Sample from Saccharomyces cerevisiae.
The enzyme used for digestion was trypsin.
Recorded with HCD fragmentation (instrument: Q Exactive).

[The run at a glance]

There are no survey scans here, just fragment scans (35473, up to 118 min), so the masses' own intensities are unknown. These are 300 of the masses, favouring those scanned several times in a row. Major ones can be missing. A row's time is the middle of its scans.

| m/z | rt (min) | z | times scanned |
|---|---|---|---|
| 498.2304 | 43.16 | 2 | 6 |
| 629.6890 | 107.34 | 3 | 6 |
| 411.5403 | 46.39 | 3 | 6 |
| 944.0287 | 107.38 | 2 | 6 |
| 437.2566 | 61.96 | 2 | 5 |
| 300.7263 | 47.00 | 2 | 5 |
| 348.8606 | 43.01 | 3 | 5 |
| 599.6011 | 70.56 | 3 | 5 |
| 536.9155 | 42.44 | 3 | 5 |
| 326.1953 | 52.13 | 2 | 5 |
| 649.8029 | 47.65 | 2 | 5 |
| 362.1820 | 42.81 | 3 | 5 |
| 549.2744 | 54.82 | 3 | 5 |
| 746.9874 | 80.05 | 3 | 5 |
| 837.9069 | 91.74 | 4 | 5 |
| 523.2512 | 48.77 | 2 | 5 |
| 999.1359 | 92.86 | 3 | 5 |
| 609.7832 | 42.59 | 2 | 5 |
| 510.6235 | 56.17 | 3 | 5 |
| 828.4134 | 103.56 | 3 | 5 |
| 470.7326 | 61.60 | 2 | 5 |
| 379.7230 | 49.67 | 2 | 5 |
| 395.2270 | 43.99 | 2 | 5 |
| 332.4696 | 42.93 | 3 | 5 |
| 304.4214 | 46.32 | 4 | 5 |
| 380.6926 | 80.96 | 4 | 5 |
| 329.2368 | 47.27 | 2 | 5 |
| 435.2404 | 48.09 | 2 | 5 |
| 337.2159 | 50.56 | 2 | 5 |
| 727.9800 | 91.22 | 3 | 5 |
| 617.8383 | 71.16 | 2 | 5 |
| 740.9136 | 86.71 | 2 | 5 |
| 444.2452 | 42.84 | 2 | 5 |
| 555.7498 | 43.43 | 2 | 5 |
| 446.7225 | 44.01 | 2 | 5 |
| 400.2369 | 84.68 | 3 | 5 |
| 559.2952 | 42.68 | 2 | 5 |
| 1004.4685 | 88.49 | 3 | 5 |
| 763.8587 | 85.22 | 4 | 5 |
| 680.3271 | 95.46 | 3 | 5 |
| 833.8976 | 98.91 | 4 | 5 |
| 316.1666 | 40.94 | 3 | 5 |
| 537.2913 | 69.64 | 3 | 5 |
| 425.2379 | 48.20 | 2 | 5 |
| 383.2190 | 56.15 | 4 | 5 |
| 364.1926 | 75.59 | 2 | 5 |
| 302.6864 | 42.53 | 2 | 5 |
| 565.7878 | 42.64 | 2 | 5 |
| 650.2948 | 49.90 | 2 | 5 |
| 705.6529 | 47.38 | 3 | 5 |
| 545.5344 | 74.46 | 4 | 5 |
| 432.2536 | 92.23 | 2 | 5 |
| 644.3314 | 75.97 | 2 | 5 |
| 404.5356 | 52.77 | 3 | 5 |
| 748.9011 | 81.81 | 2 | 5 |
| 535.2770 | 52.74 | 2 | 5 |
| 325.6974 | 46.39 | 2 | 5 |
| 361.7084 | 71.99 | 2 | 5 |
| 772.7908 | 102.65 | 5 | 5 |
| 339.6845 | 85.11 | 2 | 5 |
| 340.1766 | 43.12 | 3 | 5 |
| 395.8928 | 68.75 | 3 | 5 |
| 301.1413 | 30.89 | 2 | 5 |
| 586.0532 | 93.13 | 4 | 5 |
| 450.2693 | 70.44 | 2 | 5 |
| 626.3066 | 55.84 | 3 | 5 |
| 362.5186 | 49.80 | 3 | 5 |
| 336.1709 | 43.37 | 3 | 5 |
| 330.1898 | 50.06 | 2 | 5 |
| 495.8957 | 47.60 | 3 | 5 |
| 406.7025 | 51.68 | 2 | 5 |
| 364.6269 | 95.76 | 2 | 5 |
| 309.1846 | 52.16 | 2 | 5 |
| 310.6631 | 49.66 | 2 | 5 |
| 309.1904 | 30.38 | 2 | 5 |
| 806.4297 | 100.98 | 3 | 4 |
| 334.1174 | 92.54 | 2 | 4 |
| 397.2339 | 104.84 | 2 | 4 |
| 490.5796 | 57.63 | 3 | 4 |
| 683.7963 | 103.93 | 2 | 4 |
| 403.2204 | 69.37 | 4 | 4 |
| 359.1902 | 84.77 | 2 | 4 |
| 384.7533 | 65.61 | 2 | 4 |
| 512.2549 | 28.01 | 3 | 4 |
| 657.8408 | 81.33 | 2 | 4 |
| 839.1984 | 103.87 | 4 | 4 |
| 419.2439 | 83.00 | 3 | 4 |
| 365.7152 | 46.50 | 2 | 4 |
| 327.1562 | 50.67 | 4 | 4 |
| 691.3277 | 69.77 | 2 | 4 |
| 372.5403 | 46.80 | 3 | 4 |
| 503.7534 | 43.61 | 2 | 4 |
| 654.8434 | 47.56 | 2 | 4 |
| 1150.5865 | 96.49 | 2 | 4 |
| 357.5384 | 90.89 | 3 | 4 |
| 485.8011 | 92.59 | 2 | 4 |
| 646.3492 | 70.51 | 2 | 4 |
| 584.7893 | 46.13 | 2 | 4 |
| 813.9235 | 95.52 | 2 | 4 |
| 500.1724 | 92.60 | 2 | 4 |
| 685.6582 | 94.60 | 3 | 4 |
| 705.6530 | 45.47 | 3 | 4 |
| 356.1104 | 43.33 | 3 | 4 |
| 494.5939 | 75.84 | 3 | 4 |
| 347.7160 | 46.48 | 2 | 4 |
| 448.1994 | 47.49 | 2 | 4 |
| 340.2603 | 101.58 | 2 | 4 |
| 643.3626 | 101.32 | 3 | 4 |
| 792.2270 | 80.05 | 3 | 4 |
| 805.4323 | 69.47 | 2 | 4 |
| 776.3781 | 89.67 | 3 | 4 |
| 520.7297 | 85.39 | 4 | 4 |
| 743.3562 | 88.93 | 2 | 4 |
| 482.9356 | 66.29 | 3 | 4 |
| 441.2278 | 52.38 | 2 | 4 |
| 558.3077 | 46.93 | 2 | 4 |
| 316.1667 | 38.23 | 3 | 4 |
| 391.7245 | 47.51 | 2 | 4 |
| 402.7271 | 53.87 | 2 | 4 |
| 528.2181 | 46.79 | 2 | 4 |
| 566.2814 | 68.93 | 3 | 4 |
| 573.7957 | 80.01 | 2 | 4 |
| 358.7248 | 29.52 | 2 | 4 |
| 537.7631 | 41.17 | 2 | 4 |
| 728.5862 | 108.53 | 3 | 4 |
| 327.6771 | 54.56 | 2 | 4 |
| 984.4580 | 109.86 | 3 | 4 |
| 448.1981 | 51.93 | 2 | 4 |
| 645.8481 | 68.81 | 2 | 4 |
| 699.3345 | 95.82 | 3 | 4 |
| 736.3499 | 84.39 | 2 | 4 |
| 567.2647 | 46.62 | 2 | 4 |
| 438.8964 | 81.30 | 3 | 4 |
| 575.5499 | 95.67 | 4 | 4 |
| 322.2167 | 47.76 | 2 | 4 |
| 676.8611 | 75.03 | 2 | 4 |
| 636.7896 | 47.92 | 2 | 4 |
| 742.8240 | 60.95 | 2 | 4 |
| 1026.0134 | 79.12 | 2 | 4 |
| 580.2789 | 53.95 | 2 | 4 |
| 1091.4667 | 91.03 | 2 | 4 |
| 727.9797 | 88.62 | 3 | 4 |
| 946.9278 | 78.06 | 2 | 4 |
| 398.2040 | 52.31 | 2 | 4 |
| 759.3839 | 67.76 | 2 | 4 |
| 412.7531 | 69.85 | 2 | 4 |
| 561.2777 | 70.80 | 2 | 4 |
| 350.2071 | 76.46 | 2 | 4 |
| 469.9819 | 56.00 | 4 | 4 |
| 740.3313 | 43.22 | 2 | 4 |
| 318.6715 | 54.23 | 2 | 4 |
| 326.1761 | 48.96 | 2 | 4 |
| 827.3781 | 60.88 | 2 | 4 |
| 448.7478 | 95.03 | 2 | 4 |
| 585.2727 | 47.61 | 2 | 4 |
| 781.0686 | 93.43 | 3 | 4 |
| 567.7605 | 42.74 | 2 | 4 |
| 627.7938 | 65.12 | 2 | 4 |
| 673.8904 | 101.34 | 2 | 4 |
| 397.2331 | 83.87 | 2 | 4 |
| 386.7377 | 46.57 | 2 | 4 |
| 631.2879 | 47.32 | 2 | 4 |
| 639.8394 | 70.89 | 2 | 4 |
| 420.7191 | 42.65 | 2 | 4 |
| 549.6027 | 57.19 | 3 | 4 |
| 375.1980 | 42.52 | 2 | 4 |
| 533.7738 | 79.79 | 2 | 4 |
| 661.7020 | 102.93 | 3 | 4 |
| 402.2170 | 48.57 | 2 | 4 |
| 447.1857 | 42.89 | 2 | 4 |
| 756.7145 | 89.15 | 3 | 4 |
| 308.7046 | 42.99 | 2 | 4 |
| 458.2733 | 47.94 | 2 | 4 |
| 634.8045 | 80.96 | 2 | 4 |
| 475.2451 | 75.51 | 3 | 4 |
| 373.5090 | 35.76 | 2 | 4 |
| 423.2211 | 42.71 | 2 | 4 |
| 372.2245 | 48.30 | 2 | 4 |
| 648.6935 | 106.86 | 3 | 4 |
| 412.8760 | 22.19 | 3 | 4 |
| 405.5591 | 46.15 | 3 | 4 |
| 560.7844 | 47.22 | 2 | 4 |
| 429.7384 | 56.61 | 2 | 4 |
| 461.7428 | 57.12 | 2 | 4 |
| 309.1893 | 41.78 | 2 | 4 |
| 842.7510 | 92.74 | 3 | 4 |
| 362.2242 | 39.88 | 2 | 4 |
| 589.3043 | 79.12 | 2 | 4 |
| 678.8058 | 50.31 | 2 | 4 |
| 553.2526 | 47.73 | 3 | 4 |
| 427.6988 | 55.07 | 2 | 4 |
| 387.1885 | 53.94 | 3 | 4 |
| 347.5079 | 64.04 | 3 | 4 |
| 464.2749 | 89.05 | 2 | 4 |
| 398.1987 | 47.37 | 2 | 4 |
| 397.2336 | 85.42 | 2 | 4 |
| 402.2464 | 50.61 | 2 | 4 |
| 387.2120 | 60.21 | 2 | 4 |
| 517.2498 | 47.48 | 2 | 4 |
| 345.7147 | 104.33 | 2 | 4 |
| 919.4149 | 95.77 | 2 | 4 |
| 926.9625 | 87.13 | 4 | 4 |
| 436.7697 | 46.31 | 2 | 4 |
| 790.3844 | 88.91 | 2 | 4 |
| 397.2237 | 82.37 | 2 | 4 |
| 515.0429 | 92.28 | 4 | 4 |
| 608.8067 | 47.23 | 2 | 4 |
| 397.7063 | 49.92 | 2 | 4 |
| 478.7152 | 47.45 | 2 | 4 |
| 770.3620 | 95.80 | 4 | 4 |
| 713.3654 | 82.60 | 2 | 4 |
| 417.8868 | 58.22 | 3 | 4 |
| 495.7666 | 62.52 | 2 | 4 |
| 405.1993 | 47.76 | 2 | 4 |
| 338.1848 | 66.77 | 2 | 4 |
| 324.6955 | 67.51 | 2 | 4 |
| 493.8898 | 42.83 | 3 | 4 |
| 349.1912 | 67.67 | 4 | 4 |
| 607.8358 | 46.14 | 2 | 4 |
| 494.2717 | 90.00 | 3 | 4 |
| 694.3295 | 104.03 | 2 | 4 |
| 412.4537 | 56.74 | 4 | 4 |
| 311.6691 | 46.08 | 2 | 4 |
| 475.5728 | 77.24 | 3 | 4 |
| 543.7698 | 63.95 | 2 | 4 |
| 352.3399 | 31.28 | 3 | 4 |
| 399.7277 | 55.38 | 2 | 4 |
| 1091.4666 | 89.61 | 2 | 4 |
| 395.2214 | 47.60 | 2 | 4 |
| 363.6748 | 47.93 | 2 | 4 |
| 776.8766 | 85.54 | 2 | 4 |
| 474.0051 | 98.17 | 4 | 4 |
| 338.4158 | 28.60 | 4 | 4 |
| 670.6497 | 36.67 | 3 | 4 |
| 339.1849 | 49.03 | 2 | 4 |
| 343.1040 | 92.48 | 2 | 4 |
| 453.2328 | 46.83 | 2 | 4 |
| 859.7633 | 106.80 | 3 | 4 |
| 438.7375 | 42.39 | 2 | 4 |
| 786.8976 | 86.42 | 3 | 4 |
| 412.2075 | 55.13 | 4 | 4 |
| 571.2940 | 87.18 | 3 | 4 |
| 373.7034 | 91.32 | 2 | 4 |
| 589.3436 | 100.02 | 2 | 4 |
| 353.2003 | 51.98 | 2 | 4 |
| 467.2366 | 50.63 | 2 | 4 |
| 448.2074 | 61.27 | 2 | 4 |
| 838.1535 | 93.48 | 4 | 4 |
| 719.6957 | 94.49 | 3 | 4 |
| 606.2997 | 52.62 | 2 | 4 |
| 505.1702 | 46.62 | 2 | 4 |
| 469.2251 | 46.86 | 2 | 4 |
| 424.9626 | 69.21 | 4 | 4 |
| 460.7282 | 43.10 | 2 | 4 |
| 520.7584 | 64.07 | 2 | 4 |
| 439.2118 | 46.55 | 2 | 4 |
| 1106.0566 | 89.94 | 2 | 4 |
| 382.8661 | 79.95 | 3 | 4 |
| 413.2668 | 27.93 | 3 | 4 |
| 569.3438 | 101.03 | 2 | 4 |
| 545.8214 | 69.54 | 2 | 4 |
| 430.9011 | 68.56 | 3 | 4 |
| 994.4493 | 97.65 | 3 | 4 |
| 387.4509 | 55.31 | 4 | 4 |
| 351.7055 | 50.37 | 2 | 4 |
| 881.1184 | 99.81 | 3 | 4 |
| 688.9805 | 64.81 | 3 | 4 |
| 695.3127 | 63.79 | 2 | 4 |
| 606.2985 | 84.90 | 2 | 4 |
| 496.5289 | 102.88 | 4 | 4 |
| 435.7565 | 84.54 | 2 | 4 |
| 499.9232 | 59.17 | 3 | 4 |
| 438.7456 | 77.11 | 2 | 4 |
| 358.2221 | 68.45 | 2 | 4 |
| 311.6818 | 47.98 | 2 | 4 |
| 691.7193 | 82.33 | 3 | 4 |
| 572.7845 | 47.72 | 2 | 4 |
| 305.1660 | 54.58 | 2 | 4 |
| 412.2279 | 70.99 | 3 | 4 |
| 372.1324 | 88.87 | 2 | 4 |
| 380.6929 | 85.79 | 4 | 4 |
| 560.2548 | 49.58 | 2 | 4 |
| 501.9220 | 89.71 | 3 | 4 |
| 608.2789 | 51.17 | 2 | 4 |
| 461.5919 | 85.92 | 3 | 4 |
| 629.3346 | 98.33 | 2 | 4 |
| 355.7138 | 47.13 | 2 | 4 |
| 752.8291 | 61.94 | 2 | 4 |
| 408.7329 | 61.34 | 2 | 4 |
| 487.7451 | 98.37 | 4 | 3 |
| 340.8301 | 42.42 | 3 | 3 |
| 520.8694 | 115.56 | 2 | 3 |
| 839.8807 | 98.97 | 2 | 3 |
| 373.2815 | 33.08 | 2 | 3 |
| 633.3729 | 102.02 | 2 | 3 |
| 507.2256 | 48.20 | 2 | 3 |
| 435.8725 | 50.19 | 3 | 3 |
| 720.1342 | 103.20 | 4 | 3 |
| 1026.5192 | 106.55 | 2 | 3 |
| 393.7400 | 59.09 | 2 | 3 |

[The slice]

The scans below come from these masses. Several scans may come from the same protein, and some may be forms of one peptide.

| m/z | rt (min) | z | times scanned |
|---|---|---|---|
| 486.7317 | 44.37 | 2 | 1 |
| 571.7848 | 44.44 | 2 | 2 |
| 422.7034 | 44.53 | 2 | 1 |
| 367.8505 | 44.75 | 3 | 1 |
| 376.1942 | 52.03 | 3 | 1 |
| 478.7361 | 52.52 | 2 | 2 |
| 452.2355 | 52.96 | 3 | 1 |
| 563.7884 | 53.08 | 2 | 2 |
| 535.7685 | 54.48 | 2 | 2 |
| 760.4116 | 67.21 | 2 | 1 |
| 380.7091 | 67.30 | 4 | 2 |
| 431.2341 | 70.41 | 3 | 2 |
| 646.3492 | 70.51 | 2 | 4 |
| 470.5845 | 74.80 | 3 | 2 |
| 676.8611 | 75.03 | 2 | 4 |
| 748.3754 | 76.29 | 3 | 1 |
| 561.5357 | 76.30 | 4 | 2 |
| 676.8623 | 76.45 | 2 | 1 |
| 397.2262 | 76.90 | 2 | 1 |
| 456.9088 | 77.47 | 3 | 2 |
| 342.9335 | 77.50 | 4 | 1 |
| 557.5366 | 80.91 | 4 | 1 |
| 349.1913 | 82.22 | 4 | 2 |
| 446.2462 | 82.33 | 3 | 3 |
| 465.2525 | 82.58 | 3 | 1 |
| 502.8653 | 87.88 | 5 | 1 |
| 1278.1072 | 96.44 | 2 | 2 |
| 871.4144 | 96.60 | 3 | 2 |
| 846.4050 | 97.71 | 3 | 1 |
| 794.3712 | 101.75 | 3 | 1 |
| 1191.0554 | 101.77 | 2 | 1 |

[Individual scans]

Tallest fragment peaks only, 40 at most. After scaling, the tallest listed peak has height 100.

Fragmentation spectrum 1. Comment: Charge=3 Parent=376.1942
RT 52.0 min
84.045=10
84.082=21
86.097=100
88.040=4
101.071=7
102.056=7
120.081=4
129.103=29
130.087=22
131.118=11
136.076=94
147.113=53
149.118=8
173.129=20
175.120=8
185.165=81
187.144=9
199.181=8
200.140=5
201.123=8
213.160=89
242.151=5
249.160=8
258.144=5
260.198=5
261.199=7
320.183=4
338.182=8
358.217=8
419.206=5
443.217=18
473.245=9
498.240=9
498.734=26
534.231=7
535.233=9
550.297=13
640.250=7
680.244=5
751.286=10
Leading candidate: LQMDH[Carbamidomethyl]QAVK
Probability correct: 0.30
Next best: LQM[Carbamidomethyl]DHQAVK - 0.05
The site of the modification is ambiguous.
Source protein: 5'-3' exoribonuclease 1 (XRN1, P22147), if the peptide is right
Assigned peaks for the first candidate: y1 147.113, y5++ 320.183, y7++ 443.217, b2 242.151, y1-H2O 129.103, y1-NH3 130.087, y8-H2O++ 498.240, y8-NH3++ 498.734, imm Q-NH3 84.045, imm K-NH3 84.082, imm L/I 86.097, imm D 88.040, imm Q 101.071

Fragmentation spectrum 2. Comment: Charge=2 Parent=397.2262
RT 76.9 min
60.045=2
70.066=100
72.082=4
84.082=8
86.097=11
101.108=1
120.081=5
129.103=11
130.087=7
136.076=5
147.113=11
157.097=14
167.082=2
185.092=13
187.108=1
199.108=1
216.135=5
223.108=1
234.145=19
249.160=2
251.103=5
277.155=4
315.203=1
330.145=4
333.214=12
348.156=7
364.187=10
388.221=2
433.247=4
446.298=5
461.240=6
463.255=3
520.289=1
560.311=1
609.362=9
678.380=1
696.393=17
Leading candidate: PSYIVSK
Probability correct: 0.99
Source protein: 5'-3' exoribonuclease 1 (XRN1, P22147)
Assigned peaks: y1 147.113, y2 234.145, y3 333.214, y4 446.298, y5 609.362, y6 696.393, b2 185.092, b3 348.156, b4 461.240, b5 560.311, y1-H2O 129.103, y1-NH3 130.087, y2-H2O 216.135, y3-H2O 315.203, y6-H2O 678.380, b2-H2O 167.082, b3-H2O 330.145, a2 157.097, a4 433.247, prec-H2O++ 388.221, int VS 187.108, int SY-CO 223.108, int YI-CO 249.160, int SY 251.103, int YI 277.155, int SYI 364.187, int SYIV 463.255, imm S 60.045, imm P 70.066, imm V 72.082, imm K-NH3 84.082, imm L/I 86.097, imm K 101.108, imm Y 136.076

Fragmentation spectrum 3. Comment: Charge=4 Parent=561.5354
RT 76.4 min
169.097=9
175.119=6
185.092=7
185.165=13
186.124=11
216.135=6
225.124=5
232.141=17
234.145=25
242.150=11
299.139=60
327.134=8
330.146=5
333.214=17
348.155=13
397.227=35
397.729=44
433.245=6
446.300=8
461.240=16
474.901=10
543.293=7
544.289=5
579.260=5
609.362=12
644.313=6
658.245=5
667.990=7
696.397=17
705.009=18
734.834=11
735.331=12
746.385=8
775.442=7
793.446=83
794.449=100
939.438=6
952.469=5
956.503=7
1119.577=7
Against scan 2, the neutral mass is about 1449.67 Da heavier. The peaks in common include that scan's y2, y3, y4, y5 and y6.
Leading candidate: LQM[Oxidation]DHQAVK[Carbamidomethyl]YYPSYIVSK
Probability correct: 0.75
Next best: LQM[Oxidation]DH[Carbamidomethyl]QAVKYYPSYIVSK - 0.10
The site of the modification is ambiguous.
Source protein: 5'-3' exoribonuclease 1 (XRN1, P22147)
Assigned peaks for the first candidate: y2 234.145, y3 333.214, y4 446.300, y5 609.362, y6 696.397, y7 793.446, y7++ 397.227, y8 956.503, y9 1119.577, b2 242.150, b8 939.438, b10++ 644.313, y2-H2O 216.135, y7-H2O 775.442, b2-NH3 225.124, int YPS-H2O 330.146, int YPS 348.155, int PSYI 461.240

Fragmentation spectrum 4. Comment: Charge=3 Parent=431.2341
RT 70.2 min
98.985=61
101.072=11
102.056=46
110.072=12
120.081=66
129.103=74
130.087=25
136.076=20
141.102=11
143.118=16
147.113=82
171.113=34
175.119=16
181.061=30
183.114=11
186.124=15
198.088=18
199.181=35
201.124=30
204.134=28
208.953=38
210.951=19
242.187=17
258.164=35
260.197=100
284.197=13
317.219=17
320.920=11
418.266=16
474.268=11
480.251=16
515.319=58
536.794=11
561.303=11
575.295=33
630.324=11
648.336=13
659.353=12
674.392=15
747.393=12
Leading candidate: K[Carbamidomethyl]FLDSEPTIGK
Probability correct: 0.35
Next best: [Carbamidomethyl]-KFLDSEPTIGK - 0.25; KFLD[Carbamidomethyl]SEPTIGK - 0.10
The site of the modification is ambiguous.
Source protein: 5'-3' exoribonuclease 1 (XRN1, P22147), if the peptide is right
Assigned peaks for the first candidate: y1 147.113, y2 204.134, y3 317.219, y4 418.266, y5 515.319, y5++ 258.164, b4 561.303, b5 648.336, y1-H2O 129.103, y1-NH3 130.087, y2-H2O 186.124, y4-NH3++ 201.124, b5-H2O 630.324, imm E 102.056, imm F 120.081

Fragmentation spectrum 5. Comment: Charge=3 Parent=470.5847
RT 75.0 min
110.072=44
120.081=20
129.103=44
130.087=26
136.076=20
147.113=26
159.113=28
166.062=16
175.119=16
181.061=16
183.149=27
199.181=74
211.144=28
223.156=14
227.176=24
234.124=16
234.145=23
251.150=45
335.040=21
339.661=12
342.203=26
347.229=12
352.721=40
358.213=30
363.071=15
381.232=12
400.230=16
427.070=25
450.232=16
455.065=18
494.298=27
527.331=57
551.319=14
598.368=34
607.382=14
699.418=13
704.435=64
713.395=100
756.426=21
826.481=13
Leading candidate: NM[Oxidation]HLH[Carbamidomethyl]PLFLSK
Probability correct: 0.30
Next best: NM[Oxidation]H[Carbamidomethyl]LHPLFLSK - 0.30; [Carbamidomethyl]-NM[Oxidation]HLHPLFLSK - 0.10
The site of the modification is ambiguous.
Source protein: 5'-3' exoribonuclease 1 (XRN1, P22147), if the peptide is right
Assigned peaks for the first candidate: y1 147.113, y2 234.145, y3 347.229, y4 494.298, y5 607.382, y6 704.435, y6++ 352.721, y1-H2O 129.103, y1-NH3 130.087, int PLF 358.213, imm H 110.072, imm F 120.081

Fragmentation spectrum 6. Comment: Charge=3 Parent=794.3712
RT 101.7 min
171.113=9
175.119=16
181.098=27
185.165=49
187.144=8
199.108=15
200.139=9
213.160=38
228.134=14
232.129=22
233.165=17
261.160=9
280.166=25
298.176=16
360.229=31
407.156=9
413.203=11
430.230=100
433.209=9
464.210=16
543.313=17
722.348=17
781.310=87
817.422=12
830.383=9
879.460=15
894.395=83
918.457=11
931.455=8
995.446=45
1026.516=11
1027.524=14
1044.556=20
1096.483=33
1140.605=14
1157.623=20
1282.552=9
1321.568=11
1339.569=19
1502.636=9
Leading candidate: VIFLGDYAYGGETTID[Dehydrated]GYSSDR
Probability correct: 0.85
Source protein: 5'-3' exoribonuclease 1 (XRN1, P22147)
Assigned peaks: y1 175.119, y4 464.210, y7 781.310, y8 894.395, y9 995.446, y10 1096.483, y12 1282.552, y13 1339.569, y14 1502.636, b2 213.160, b3 360.229, b8 879.460, y13-H2O 1321.568, a2 185.165, int LG 171.113, int IF-CO 233.165, int IF 261.160, int GDYA 407.156, int TTID[Dehydrated] 413.203, int FLGD 433.209

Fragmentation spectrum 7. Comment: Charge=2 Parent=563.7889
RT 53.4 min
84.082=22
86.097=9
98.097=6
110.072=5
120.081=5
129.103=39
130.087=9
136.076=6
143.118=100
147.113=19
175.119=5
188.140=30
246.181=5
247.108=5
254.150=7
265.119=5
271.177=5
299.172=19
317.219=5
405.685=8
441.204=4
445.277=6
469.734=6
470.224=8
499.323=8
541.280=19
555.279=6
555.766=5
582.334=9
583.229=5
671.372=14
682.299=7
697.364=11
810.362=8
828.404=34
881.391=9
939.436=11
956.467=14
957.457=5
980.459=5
Leading candidate: [Carbamidomethyl]-LQMDHQAVK
Probability correct: 0.85
Source protein: 5'-3' exoribonuclease 1 (XRN1, P22147)
Assigned peaks: y1 147.113, y2 246.181, y3 317.219, y4 445.277, y5 582.334, y6 697.364, y7 828.404, y8 956.467, b2 299.172, b5 682.299, b6 810.362, b6++ 405.685, b7 881.391, b7++ 441.204, b8 980.459, y1-H2O 129.103, y1-NH3 130.087, y8-NH3 939.436, y8-H2O++ 469.734, y8-NH3++ 470.224, a1 143.118, a2 271.177, prec-NH3++ 555.279, imm K-NH3 84.082, imm L/I 86.097, imm H 110.072

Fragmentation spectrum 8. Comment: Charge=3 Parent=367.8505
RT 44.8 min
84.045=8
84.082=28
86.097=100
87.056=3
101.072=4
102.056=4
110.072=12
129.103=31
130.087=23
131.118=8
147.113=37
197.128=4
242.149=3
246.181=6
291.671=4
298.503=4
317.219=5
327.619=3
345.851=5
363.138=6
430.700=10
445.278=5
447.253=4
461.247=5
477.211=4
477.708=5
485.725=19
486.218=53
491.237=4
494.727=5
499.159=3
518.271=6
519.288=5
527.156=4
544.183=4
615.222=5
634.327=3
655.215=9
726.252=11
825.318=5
Against scan 7, the neutral mass is about 25.03 Da lighter. Recurring here: scan 7's y1, y2, y3 and y4.
Leading candidate: LQM[Dioxidation]DHQAVK
Probability correct: 0.90
Source protein: 5'-3' exoribonuclease 1 (XRN1, P22147)
Assigned peaks: y1 147.113, y2 246.181, y3 317.219, y4 445.278, y5++ 291.671, y7++ 430.700, y8++ 494.727, b2 242.149, y1-H2O 129.103, y1-NH3 130.087, y8-H2O++ 485.725, y8-NH3++ 486.218, int QM[Dioxidation]DH 544.183, imm Q-NH3 84.045, imm K-NH3 84.082, imm L/I 86.097, imm Q 101.072, imm H 110.072

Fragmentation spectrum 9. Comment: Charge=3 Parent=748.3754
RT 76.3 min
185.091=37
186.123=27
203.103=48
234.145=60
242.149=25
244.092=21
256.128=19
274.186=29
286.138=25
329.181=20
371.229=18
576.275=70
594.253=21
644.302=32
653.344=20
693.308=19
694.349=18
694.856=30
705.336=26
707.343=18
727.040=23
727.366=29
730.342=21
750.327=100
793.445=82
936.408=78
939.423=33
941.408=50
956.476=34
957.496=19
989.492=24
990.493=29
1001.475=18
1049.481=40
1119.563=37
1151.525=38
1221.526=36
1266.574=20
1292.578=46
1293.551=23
Leading candidate: LQM[Oxidation]DHQAVK[Carbamidomethyl]YYPSYIVSK
Probability correct: 0.35
Source protein: 5'-3' exoribonuclease 1 (XRN1, P22147), if the peptide is right
Assigned peaks: y2 234.145, y7 793.445, y9 1119.563, y16++ 1001.475, b2 242.149, b8 939.423, b10++ 644.302, prec-CH4SO+++ 727.040

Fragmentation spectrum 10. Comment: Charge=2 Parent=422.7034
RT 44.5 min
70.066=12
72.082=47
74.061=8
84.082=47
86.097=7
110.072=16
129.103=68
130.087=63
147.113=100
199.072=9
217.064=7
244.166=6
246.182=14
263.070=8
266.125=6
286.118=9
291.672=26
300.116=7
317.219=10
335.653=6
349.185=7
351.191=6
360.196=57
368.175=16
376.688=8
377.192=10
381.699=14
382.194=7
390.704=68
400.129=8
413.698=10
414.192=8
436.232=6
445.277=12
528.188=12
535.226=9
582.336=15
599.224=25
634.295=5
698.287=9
Relative to scan 7, the neutral mass is about 282.17 Da lighter. Recurring here: scan 7's y1, y2, y3, y4 and y5. Shifted by that mass, divided by the ion's charge: scan 7's b5 to 400.129 (b3 here), b6 to 528.188 (b4 here), b7 to 599.224 (b5 here), b7++ to 300.116 (b5++ here), b8 to 698.287 (b6 here).
Leading candidate: M[Oxidation]DHQAVK
Probability correct: 0.99
Source protein: 5'-3' exoribonuclease 1 (XRN1, P22147)
Assigned peaks: y1 147.113, y2 246.182, y3 317.219, y4 445.277, y5 582.336, y5++ 291.672, y6++ 349.185, b2 263.070, b3 400.129, b4 528.188, b5 599.224, b5++ 300.116, b6 698.287, y1-H2O 129.103, y1-NH3 130.087, b2-CH4SO 199.072, b5-CH4SO 535.226, b6-CH4SO 634.295, prec-CH4SO++ 390.704, prec-H2O++ 413.698, prec-NH3++ 414.192, int HQ 266.125, int HQAV 436.232, imm V 72.082, imm K-NH3 84.082, imm H 110.072

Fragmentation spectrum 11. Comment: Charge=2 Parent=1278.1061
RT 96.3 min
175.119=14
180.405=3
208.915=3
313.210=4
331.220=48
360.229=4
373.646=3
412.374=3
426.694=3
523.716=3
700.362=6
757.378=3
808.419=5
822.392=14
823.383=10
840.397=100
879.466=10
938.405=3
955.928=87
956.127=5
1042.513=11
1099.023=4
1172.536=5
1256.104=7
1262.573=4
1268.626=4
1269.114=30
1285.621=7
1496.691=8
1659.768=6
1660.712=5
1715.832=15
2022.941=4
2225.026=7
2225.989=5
Against scan 6, the neutral mass is about 174.11 Da heavier. Recurring here: that scan's b3, b8 and y1.
Leading candidate: VIFLGDYAYGGETTIDGYSSDRR
Probability correct: 0.90
Source protein: 5'-3' exoribonuclease 1 (XRN1, P22147)
Assigned peaks: y1 175.119, y2 331.220, y7 840.397, y17++ 955.928, b3 360.229, b7 808.419, b8 879.466, b9 1042.513, b12 1285.621, b16 1715.832, b19 2022.941, b21 2225.026, y2-H2O 313.210, y7-H2O 822.392, y7-NH3 823.383, y8-NH3 938.405, y14-NH3 1496.691, prec-H2O++ 1269.114

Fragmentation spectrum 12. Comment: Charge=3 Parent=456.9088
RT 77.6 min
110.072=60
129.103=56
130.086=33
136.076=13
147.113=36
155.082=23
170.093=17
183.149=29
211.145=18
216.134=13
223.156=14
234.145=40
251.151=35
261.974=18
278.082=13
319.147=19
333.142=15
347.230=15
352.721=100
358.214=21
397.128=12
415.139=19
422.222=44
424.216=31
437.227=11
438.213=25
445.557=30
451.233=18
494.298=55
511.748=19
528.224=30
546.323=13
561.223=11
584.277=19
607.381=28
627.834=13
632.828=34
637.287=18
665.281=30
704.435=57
Leading candidate: NM[Dioxidation]HLHPLFLSK
Probability correct: 0.90
Source protein: 5'-3' exoribonuclease 1 (XRN1, P22147)
Assigned peaks: y1 147.113, y2 234.145, y3 347.230, y4 494.298, y5 607.381, y6 704.435, y6++ 352.721, y9++ 546.323, y10++ 627.834, b2 278.082, b3 415.139, b4 528.224, b5 665.281, b5++ 333.142, b7++ 438.213, b8++ 511.748, y1-H2O 129.103, y1-NH3 130.086, y2-H2O 216.134, b3-H2O 397.128, a5 637.287, prec-NH3+++ 451.233, int PL-CO 183.149, int PL 211.145, int HL-CO 223.156, int HL 251.151, int PLF 358.214, imm H 110.072

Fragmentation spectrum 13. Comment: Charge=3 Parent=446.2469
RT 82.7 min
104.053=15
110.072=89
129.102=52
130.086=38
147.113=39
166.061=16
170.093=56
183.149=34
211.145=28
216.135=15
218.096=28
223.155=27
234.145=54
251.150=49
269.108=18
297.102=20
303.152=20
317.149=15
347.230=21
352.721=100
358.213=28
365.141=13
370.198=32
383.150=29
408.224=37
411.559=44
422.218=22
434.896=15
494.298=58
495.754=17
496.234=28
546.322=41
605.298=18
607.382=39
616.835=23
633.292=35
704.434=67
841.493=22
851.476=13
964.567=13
Relative to scan 12, this peptide measures about 31.99 Da lighter. Recurring here: scan 12's y1, y2, y3, y4, y5, y6, y6++ and y9++. Shifted by that mass, divided by the ion's charge: scan 12's b3 to 383.150, b4 to 496.234, b5 to 633.292, b5++ to 317.149, b7++ to 422.218.
Leading candidate: NMHLHPLFLSK
Probability correct: 0.99
Source protein: 5'-3' exoribonuclease 1 (XRN1, P22147)
Assigned peaks: y1 147.113, y2 234.145, y3 347.230, y4 494.298, y5 607.382, y6 704.434, y6++ 352.721, y7 841.493, y9++ 546.322, b3 383.150, b4 496.234, b5 633.292, b5++ 317.149, b7++ 422.218, b8++ 495.754, y1-H2O 129.102, y1-NH3 130.086, y2-H2O 216.135, b3-H2O 365.141, a2 218.096, a5 605.298, int PL-CO 183.149, int PL 211.145, int HL-CO 223.155, int HL 251.150, int MH 269.108, int PLF 358.213, imm M 104.053, imm H 110.072

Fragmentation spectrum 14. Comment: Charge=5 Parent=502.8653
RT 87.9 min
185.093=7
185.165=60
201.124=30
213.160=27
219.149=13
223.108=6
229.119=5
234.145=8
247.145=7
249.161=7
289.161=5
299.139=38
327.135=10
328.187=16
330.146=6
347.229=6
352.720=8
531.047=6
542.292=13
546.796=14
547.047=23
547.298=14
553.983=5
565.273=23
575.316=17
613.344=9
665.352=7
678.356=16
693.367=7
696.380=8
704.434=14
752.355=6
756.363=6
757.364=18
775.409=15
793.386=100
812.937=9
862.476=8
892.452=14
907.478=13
Leading candidate: YYPSYIVSKNM[Oxidation]HLH[Carbamidomethyl]PLFLSK
Probability correct: 0.15
Next best: YYPSYIVSKNM[Oxidation]H[Carbamidomethyl]LHPLFLSK - 0.10; YYPSYIVSK[Carbamidomethyl]NM[Oxidation]HLHPLFLSK - 0.10
The site of the modification is ambiguous.
Source protein: 5'-3' exoribonuclease 1 (XRN1, P22147), if the peptide is right
Assigned peaks for the first candidate: y2 234.145, y3 347.229, y6 704.434, y6++ 352.720, y13++ 812.937, y13+++ 542.292, y14++ 862.476, y14+++ 575.316, y17+++ 696.380, b2 327.135, a2 299.139

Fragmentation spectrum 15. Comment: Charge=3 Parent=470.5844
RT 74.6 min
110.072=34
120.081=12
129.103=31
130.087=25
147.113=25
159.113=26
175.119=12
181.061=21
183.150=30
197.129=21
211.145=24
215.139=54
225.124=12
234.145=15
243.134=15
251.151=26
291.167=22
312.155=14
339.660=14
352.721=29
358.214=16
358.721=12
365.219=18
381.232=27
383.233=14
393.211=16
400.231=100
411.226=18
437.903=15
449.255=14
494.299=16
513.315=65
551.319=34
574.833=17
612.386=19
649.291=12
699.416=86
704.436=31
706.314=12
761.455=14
Leading candidate: NM[Oxidation]H[Carbamidomethyl]LHPLFLSK
Probability correct: 0.35
Next best: NM[Oxidation]HLH[Carbamidomethyl]PLFLSK - 0.35
The site of the modification is ambiguous.
Source protein: 5'-3' exoribonuclease 1 (XRN1, P22147), if the peptide is right
Assigned peaks for the first candidate: y1 147.113, y2 234.145, y4 494.299, y6 704.436, y6++ 352.721, y9++ 574.833, b5 706.314, y1-H2O 129.103, y1-NH3 130.087, prec-CH4SO+++ 449.255, int PLF 358.214, imm H 110.072, imm F 120.081

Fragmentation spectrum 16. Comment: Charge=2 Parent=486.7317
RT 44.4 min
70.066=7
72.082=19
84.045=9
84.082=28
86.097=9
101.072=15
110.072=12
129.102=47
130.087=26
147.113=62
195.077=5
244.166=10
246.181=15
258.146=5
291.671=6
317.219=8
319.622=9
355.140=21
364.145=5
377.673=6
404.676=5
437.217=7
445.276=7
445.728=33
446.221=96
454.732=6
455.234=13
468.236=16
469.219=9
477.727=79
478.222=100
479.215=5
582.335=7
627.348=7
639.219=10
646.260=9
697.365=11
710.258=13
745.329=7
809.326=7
Against scan 10, the neutral mass is about 128.06 Da heavier. The peaks in common include scan 10's y1, y2, y3, y4, y5 and y5++. Moved by the same mass, divided by the ion's charge: scan 10's b5++ to 364.145 (b6++ here).
Leading candidate: QM[Oxidation]DHQAVK
Probability correct: 0.99
Source protein: 5'-3' exoribonuclease 1 (XRN1, P22147)
Assigned peaks: y1 147.113, y2 246.181, y3 317.219, y4 445.276, y5 582.335, y5++ 291.671, y6 697.365, b6++ 364.145, y1-H2O 129.102, y1-NH3 130.087, b5-NH3 639.219, b5-H2O++ 319.622, b6-NH3 710.258, b6-H2O++ 355.140, b7-NH3 809.326, b7-H2O++ 404.676, a1 101.072, prec-CH4SO++ 454.732, prec-H2O++ 477.727, prec-NH3++ 478.222, imm V 72.082, imm Q-NH3 84.045, imm K-NH3 84.082, imm H 110.072

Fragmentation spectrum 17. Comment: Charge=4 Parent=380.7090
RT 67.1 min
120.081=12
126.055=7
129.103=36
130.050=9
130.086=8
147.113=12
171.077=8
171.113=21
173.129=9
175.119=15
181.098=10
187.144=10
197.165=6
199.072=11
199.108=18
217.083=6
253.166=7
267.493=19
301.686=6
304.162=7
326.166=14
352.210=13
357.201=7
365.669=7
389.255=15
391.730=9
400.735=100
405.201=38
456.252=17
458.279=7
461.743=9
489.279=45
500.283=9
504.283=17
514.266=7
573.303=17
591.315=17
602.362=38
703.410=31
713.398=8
Leading candidate: KFLDSEPTIGKER
Probability correct: 0.99
Source protein: 5'-3' exoribonuclease 1 (XRN1, P22147)
Assigned peaks: y1 175.119, y2 304.162, y4 489.279, y5 602.362, y5++ 301.686, y6 703.410, y6++ 352.210, y7++ 400.735, y7+++ 267.493, b3 389.255, b4 504.283, b5 591.315, y7-H2O++ 391.730, y8-H2O++ 456.252, b5-H2O 573.303, int IG 171.113, int PT-H2O 181.098, int SE-H2O 199.072, int PT 199.108, int SE 217.083, imm F 120.081

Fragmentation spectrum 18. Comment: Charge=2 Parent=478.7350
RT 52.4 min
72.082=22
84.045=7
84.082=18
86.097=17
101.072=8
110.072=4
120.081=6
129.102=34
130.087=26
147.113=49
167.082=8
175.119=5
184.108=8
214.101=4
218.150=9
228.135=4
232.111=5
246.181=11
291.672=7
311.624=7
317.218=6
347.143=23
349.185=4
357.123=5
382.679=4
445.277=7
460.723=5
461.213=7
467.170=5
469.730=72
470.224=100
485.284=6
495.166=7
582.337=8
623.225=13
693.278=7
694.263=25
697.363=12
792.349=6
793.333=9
Relative to scan 16, the neutral mass is about 15.99 Da lighter. Shared peaks include scan 16's y1, y2, y3, y4, y5, y5++ and y6.
Leading candidate: QMDHQAVK
Probability correct: 0.99
Source protein: 5'-3' exoribonuclease 1 (XRN1, P22147)
Assigned peaks: y1 147.113, y2 246.181, y3 317.218, y4 445.277, y5 582.337, y5++ 291.672, y6 697.363, y6++ 349.185, y1-H2O 129.102, y1-NH3 130.087, b3-H2O 357.123, b4-NH3 495.166, b5-NH3 623.225, b5-H2O++ 311.624, b6-H2O 693.278, b6-NH3 694.263, b7-H2O 792.349, b7-NH3 793.333, a1 101.072, a2 232.111, a3 347.143, prec-H2O++ 469.730, prec-NH3++ 470.224, imm V 72.082, imm Q-NH3 84.045, imm K-NH3 84.082, imm H 110.072

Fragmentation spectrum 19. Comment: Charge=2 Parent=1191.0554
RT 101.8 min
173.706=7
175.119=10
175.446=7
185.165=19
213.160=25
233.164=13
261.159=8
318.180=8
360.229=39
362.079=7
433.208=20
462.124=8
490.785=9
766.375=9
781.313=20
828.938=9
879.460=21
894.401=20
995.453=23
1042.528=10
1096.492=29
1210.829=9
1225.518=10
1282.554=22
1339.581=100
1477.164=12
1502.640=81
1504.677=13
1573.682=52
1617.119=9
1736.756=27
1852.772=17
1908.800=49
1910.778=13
Leading candidate: VIFLGDYAYGGETTID[Dehydrated]GYSSDR
Probability correct: 0.30
Next best: VIFLGDYAYGGETTIDGYSSD[Dehydrated]R - 0.30; VIFLGDYAYGGETTIDGYS[Dehydrated]SDR - 0.15; VIFLGDYAYGGETTIDGYSS[Dehydrated]DR - 0.15
The site of the modification is ambiguous.
Source protein: 5'-3' exoribonuclease 1 (XRN1, P22147)
Assigned peaks for the first candidate: y1 175.119, y7 781.313, y8 894.401, y9 995.453, y10 1096.492, y11 1225.518, y12 1282.554, y13 1339.581, y14 1502.640, y15 1573.682, y16 1736.756, y18 1908.800, b2 213.160, b3 360.229, b8 879.460, b9 1042.528, a2 185.165, int IF-CO 233.164, int IF 261.159, int FLG 318.180, int FLGD 433.208

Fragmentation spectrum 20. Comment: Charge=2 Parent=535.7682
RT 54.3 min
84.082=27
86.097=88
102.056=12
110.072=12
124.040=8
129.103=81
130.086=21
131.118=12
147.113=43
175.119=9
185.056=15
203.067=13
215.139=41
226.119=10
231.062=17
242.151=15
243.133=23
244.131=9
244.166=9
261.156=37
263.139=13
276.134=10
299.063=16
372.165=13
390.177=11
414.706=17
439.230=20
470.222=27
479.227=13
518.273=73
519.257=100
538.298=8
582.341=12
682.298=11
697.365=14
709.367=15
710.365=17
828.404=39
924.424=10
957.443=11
Against scan 7, this peptide measures about 56.04 Da lighter. Recurring here: that scan's y1, y5, y6 and y7. Shifted by that mass: scan 7's b2 to 243.133, b8 to 924.424.
Leading candidate: LQ[Deamidated]MDHQAVK
Probability correct: 0.99
Source protein: 5'-3' exoribonuclease 1 (XRN1, P22147)
Assigned peaks: y1 147.113, y5 582.341, y6 697.365, y7 828.404, y7++ 414.706, y8 957.443, y8++ 479.227, b2 243.133, b8 924.424, y1-H2O 129.103, y1-NH3 130.086, y8-H2O++ 470.222, a2 215.139, imm K-NH3 84.082, imm L/I 86.097, imm H 110.072

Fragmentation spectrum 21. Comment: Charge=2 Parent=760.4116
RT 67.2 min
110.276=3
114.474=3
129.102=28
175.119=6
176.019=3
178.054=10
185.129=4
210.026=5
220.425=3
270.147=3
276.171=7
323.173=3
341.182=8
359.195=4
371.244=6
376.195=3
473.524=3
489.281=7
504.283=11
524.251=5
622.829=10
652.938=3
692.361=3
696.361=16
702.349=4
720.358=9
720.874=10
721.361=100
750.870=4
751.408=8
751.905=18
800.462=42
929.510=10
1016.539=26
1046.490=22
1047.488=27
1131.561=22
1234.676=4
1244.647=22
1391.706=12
Same neutral mass as scan 17, in a different charge state and at about the same time. The peaks in common include scan 17's b4, y1 and y4.
Leading candidate: KFLDSEPTIGKER
Probability correct: 0.99
Source protein: 5'-3' exoribonuclease 1 (XRN1, P22147)
Assigned peaks: y1 175.119, y4 489.281, y7 800.462, y8 929.510, y9 1016.539, y10 1131.561, y11 1244.647, y11++ 622.829, y12 1391.706, y12++ 696.361, b2 276.171, b4 504.283, b6 720.358, b3-H2O 371.244, b6-H2O 702.349, a6 692.361, prec-H2O++ 751.408, prec-NH3++ 751.905

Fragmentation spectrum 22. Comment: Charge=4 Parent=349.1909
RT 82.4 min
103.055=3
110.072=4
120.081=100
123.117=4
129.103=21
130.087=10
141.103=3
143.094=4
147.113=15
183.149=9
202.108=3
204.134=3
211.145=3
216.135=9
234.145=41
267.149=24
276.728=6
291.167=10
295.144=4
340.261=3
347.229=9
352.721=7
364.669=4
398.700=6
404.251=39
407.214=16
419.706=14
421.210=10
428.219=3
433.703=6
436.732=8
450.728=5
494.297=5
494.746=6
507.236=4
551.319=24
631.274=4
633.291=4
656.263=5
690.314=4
Leading candidate: [Carbamidomethyl]-NMHLHPLFLSK
Probability correct: 0.25
Next best: NMHLH[Carbamidomethyl]PLFLSK - 0.20; NMH[Carbamidomethyl]LHPLFLSK - 0.20
The site of the modification is ambiguous.
Source protein: 5'-3' exoribonuclease 1 (XRN1, P22147), if the peptide is right
Assigned peaks for the first candidate: y1 147.113, y2 234.145, y3 347.229, y4 494.297, y6++ 352.721, b5 690.314, b7++ 450.728, y1-H2O 129.103, y1-NH3 130.087, y2-H2O 216.135, int PL-CO 183.149, int PL 211.145, imm H 110.072, imm F 120.081

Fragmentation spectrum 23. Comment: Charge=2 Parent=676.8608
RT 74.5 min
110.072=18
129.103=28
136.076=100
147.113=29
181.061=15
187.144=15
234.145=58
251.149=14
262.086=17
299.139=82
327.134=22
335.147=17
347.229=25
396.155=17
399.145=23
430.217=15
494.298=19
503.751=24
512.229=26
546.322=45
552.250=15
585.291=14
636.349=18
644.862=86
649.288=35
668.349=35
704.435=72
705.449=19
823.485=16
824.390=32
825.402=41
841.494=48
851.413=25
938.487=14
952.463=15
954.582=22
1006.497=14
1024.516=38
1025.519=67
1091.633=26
Compared with scan 13, the neutral mass is about 15.99 Da heavier. Recurring here: that scan's y1, y2, y3, y4, y6, y7 and y9++. Shifted by that mass, divided by the ion's charge: that scan's b3 to 399.145, b4 to 512.229, b5 to 649.288, b7++ to 430.217, b8++ to 503.751.
Leading candidate: NM[Oxidation]HLHPLFLSK
Probability correct: 0.99
Source protein: 5'-3' exoribonuclease 1 (XRN1, P22147)
Assigned peaks: y1 147.113, y2 234.145, y3 347.229, y4 494.298, y6 704.435, y7 841.494, y8 954.582, y9 1091.633, y9++ 546.322, b2 262.086, b3 399.145, b4 512.229, b5 649.288, b7++ 430.217, b8 1006.497, b8++ 503.751, y1-H2O 129.103, y7-H2O 823.485, b3-CH4SO 335.147, b5-CH4SO 585.291, prec-CH4SO++ 644.862, prec-NH3++ 668.349, int HL 251.149, imm H 110.072

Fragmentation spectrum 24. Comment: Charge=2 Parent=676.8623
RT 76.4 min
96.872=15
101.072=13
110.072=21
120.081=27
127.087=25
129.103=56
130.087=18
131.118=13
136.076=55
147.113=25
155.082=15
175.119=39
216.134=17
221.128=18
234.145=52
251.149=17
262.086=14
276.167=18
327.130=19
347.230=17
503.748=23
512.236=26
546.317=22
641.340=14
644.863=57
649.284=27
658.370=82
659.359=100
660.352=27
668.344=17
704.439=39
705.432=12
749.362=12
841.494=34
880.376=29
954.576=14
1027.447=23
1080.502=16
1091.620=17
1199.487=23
The same precursor as scan 23, but 2 min later. The peaks in common include that scan's y1, y2, y3, y6, y7, y8, y9 and y9++.
Leading candidate: NM[Oxidation]HLHPLFLSK
Probability correct: 0.99
Source protein: 5'-3' exoribonuclease 1 (XRN1, P22147)
Assigned peaks: y1 147.113, y2 234.145, y3 347.230, y6 704.439, y7 841.494, y8 954.576, y9 1091.620, y9++ 546.317, b2 262.086, b4 512.236, b5 649.284, b8++ 503.748, y1-H2O 129.103, y1-NH3 130.087, y2-H2O 216.134, prec-CH4SO++ 644.863, prec-NH3++ 668.344, imm H 110.072, imm F 120.081

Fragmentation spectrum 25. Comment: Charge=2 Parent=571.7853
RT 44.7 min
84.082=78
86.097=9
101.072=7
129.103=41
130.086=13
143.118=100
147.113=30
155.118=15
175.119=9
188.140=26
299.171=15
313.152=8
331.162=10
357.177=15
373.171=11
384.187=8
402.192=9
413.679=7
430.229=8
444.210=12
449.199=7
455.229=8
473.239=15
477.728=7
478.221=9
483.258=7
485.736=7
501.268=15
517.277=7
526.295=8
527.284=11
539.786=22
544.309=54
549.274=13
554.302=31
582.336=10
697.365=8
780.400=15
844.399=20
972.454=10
Compared with scan 7, the neutral mass is about 15.99 Da heavier. The peaks in common include that scan's b2, y1, y5 and y6. Shifted by that mass, divided by the ion's charge: scan 7's b6++ to 413.679, b7++ to 449.199, y7 to 844.399, y8 to 972.454.
Leading candidate: [Carbamidomethyl]-LQM[Oxidation]DHQAVK
Probability correct: 0.85
Source protein: 5'-3' exoribonuclease 1 (XRN1, P22147)
Assigned peaks: y1 147.113, y5 582.336, y6 697.365, y7 844.399, y8 972.454, b2 299.171, b6++ 413.679, b7++ 449.199, y1-H2O 129.103, y1-NH3 130.086, y7-CH4SO 780.400, y8-H2O++ 477.728, y8-NH3++ 478.221, a1 143.118, prec-CH4SO++ 539.786, imm K-NH3 84.082, imm L/I 86.097, imm Q 101.072

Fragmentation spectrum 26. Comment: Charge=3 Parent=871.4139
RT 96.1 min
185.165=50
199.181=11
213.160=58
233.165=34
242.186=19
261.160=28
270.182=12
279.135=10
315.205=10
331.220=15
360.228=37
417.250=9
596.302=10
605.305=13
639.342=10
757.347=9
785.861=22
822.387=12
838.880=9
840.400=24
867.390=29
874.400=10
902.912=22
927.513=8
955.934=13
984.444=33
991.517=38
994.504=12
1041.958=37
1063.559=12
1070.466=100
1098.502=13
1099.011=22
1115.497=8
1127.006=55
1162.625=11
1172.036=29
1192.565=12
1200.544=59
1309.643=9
Leading candidate: VIFLGDYAYGGETTID[Carbamidomethyl]GYSSDRR
Probability correct: 0.40
Next best: VIFLGDYAYGGE[Carbamidomethyl]TTIDGYSSDRR - 0.25
The site of the modification is ambiguous.
Source protein: 5'-3' exoribonuclease 1 (XRN1, P22147), if the peptide is right
Assigned peaks for the first candidate: y2 331.220, y7 840.400, y13++ 757.347, y14++ 785.861, y15++ 867.390, y16++ 902.912, y17++ 984.444, y18++ 1041.958, y19++ 1070.466, y20++ 1127.006, y21++ 1200.544, b2 213.160, b3 360.228, y7-H2O 822.387, a2 185.165, int IF-CO 233.165, int IF 261.160

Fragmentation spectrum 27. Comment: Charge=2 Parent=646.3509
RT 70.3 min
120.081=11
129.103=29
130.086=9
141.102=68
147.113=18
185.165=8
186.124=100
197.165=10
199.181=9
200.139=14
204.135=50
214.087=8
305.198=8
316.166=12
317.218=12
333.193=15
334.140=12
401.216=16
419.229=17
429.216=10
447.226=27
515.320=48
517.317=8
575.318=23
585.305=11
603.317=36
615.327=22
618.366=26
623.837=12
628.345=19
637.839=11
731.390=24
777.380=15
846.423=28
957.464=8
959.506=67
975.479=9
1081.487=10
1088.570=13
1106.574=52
Leading candidate: K[Carbamidomethyl]FLDSEPTIGK
Probability correct: 0.75
Next best: [Carbamidomethyl]-KFLDSEPTIGK - 0.15
The site of the modification is ambiguous.
Source protein: 5'-3' exoribonuclease 1 (XRN1, P22147)
Assigned peaks for the first candidate: y1 147.113, y2 204.135, y3 317.218, y5 515.320, y7 731.390, y8 846.423, y9 959.506, y10 1106.574, b2 333.193, b6 777.380, b8 975.479, b9 1088.570, y1-H2O 129.103, y1-NH3 130.086, y2-H2O 186.124, b2-NH3 316.166, b8-H2O 957.464, a2 305.198, prec-NH3++ 637.839, imm F 120.081

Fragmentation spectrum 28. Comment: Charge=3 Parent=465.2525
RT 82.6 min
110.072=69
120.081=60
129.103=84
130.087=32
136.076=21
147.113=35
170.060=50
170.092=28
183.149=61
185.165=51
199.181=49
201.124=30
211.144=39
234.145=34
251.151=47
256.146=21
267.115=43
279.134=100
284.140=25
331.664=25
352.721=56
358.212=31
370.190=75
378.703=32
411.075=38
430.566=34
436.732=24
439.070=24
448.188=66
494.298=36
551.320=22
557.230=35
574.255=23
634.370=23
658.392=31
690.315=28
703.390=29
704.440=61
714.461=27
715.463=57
Leading candidate: NMH[Carbamidomethyl]LHPLFLSK
Probability correct: 0.15
Next best: NMHLH[Carbamidomethyl]PLFLSK - 0.15
The site of the modification is ambiguous.
Source protein: 5'-3' exoribonuclease 1 (XRN1, P22147), if the peptide is right
Assigned peaks for the first candidate: y1 147.113, y2 234.145, y4 494.298, y6 704.440, y6++ 352.721, b5 690.315, y1-H2O 129.103, y1-NH3 130.087, int PLF 358.212, imm H 110.072, imm F 120.081

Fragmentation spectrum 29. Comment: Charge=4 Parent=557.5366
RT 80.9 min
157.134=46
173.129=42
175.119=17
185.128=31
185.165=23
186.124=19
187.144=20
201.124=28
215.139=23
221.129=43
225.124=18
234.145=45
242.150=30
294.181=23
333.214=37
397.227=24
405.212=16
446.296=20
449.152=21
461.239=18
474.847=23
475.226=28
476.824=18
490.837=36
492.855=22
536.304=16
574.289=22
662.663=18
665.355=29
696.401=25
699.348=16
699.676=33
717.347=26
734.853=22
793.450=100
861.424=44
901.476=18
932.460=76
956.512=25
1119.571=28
Leading candidate: LQMDH[Carbamidomethyl]QAVKYYPSYIVSK
Probability correct: 0.15
Next best: LQMDHQAVK[Carbamidomethyl]YYPSYIVSK - 0.15; LQMD[Carbamidomethyl]HQAVKYYPSYIVSK - 0.05
The site of the modification is ambiguous.
Source protein: 5'-3' exoribonuclease 1 (XRN1, P22147), if the peptide is right
Assigned peaks for the first candidate: y2 234.145, y3 333.214, y4 446.296, y6 696.401, y7 793.450, y7++ 397.227, y8 956.512, y9 1119.571, y16+++ 662.663, b2 242.150, y4-NH3++ 215.139, y11-NH3++ 665.355, b2-NH3 225.124, int PSYI 461.239

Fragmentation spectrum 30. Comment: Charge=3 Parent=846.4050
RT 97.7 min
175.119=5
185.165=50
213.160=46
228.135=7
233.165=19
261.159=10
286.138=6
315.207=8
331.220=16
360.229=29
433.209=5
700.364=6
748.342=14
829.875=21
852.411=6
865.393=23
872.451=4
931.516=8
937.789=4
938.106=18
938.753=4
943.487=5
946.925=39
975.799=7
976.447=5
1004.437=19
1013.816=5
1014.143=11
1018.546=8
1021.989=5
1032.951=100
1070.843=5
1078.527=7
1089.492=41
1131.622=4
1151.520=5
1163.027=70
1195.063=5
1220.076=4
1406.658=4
Leading candidate: unassigned

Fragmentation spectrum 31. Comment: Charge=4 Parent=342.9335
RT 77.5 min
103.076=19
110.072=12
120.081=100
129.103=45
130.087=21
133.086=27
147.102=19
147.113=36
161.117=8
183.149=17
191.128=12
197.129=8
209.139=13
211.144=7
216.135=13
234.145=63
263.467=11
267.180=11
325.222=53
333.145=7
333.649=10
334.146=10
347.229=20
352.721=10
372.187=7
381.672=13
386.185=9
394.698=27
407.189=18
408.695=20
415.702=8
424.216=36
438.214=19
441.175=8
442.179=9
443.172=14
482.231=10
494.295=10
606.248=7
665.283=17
Same neutral mass as scan 12, at another charge and at about the same time. Shared peaks include that scan's b5, b5++, b7++, y1, y2, y3, y4 and y6++.
Leading candidate: NM[Dioxidation]HLHPLFLSK
Probability correct: 0.80
Source protein: 5'-3' exoribonuclease 1 (XRN1, P22147), if the peptide is right
Assigned peaks: y1 147.113, y2 234.145, y3 347.229, y4 494.295, y6++ 352.721, b5 665.283, b5++ 333.145, b6++ 381.672, b7++ 438.214, y1-H2O 129.103, y1-NH3 130.087, y2-H2O 216.135, int PL-CO 183.149, int PL 211.144, imm H 110.072, imm F 120.081

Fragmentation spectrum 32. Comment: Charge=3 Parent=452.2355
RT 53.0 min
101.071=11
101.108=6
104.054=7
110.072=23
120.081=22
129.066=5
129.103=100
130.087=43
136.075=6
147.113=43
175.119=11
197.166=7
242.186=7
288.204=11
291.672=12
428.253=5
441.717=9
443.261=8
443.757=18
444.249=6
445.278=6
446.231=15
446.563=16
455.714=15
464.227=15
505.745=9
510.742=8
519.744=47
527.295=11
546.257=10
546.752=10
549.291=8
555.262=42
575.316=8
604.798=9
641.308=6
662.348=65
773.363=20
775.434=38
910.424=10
Against scan 7, the neutral mass is about 228.12 Da heavier. Recurring here: scan 7's y1 and y4. Shifted by that mass, divided by the ion's charge: scan 7's b2 to 527.295 (b4 here), b5 to 910.424 (b7 here), b6++ to 519.744 (b8++ here), b7++ to 555.262 (b9++ here).
Leading candidate: ERLQMDHQAVK
Probability correct: 0.99
Source protein: 5'-3' exoribonuclease 1 (XRN1, P22147)
Assigned peaks: y1 147.113, y4 445.278, y5++ 291.672, b4 527.295, b6 773.363, b7 910.424, b7++ 455.714, b8++ 519.744, b9++ 555.262, b10++ 604.798, y1-H2O 129.103, y1-NH3 130.087, y4-NH3 428.253, b5-NH3 641.308, b8-H2O++ 510.742, b9-H2O++ 546.257, b9-NH3++ 546.752, prec-H2O+++ 446.231, prec-NH3+++ 446.563, imm Q 101.071, imm K 101.108, imm M 104.054, imm H 110.072

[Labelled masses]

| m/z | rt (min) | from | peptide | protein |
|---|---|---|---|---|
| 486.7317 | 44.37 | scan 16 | QM[Oxidation]DHQAVK | XRN1 |
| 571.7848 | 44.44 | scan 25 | [Carbamidomethyl]-LQM[Oxidation]DHQAVK | XRN1 |
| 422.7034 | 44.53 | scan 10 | M[Oxidation]DHQAVK | XRN1 |
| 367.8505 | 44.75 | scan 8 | LQM[Dioxidation]DHQAVK | XRN1 |
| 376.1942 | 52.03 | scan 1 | LQMDH[Carbamidomethyl]QAVK (only a guess) | XRN1, if the peptide is right |
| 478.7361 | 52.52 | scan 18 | QMDHQAVK | XRN1 |
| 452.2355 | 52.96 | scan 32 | ERLQMDHQAVK | XRN1 |
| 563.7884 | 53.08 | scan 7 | [Carbamidomethyl]-LQMDHQAVK | XRN1 |
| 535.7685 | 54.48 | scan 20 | LQ[Deamidated]MDHQAVK | XRN1 |
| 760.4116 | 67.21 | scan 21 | KFLDSEPTIGKER | XRN1 |
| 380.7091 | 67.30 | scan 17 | KFLDSEPTIGKER | XRN1 |
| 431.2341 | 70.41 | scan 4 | K[Carbamidomethyl]FLDSEPTIGK (only a guess) | XRN1, if the peptide is right |
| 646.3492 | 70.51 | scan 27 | K[Carbamidomethyl]FLDSEPTIGK (site uncertain) | XRN1 |
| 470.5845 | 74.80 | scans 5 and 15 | NM[Oxidation]H[Carbamidomethyl]LHPLFLSK (only a guess) | XRN1, if the peptide is right |
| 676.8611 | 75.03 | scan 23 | NM[Oxidation]HLHPLFLSK | XRN1 |
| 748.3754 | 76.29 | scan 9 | LQM[Oxidation]DHQAVK[Carbamidomethyl]YYPSYIVSK (only a guess) | XRN1, if the peptide is right |
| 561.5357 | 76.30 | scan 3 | LQM[Oxidation]DHQAVK[Carbamidomethyl]YYPSYIVSK (site uncertain) | XRN1 |
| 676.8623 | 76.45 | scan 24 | NM[Oxidation]HLHPLFLSK | XRN1 |
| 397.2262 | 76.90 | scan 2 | PSYIVSK | XRN1 |
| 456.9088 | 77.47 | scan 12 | NM[Dioxidation]HLHPLFLSK | XRN1 |
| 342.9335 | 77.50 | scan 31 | NM[Dioxidation]HLHPLFLSK (uncertain) | XRN1, if the peptide is right |
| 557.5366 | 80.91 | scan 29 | LQMDH[Carbamidomethyl]QAVKYYPSYIVSK (only a guess) | XRN1, if the peptide is right |
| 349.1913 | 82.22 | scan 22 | [Carbamidomethyl]-NMHLHPLFLSK (only a guess) | XRN1, if the peptide is right |
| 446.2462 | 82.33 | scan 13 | NMHLHPLFLSK | XRN1 |
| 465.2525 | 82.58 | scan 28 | NMH[Carbamidomethyl]LHPLFLSK (only a guess) | XRN1, if the peptide is right |
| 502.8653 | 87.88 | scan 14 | YYPSYIVSKNM[Oxidation]HLH[Carbamidomethyl]PLFLSK (only a guess) | XRN1, if the peptide is right |
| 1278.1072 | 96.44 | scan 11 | VIFLGDYAYGGETTIDGYSSDRR | XRN1 |
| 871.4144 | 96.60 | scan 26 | VIFLGDYAYGGETTID[Carbamidomethyl]GYSSDRR (only a guess) | XRN1, if the peptide is right |
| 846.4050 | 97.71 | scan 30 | unknown | - |
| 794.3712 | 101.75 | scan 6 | VIFLGDYAYGGETTID[Dehydrated]GYSSDR | XRN1 |
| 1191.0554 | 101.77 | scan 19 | VIFLGDYAYGGETTID[Dehydrated]GYSSDR (site uncertain) | XRN1 |

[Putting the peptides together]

- Scans 2, 3, 6, 7, 8, 10, 11, 12, 13, 16, 17, 18, 19, 20, 21, 23, 24, 25, 27 and 32: 11 peptides of 5'-3' exoribonuclease 1 (XRN1, P22147). These scans cover residues 929-951 and 959-1000 of its 1528 residues. Scans 1, 4, 5, 9, 14, 15, 22, 26, 28, 29 and 31 may belong here too.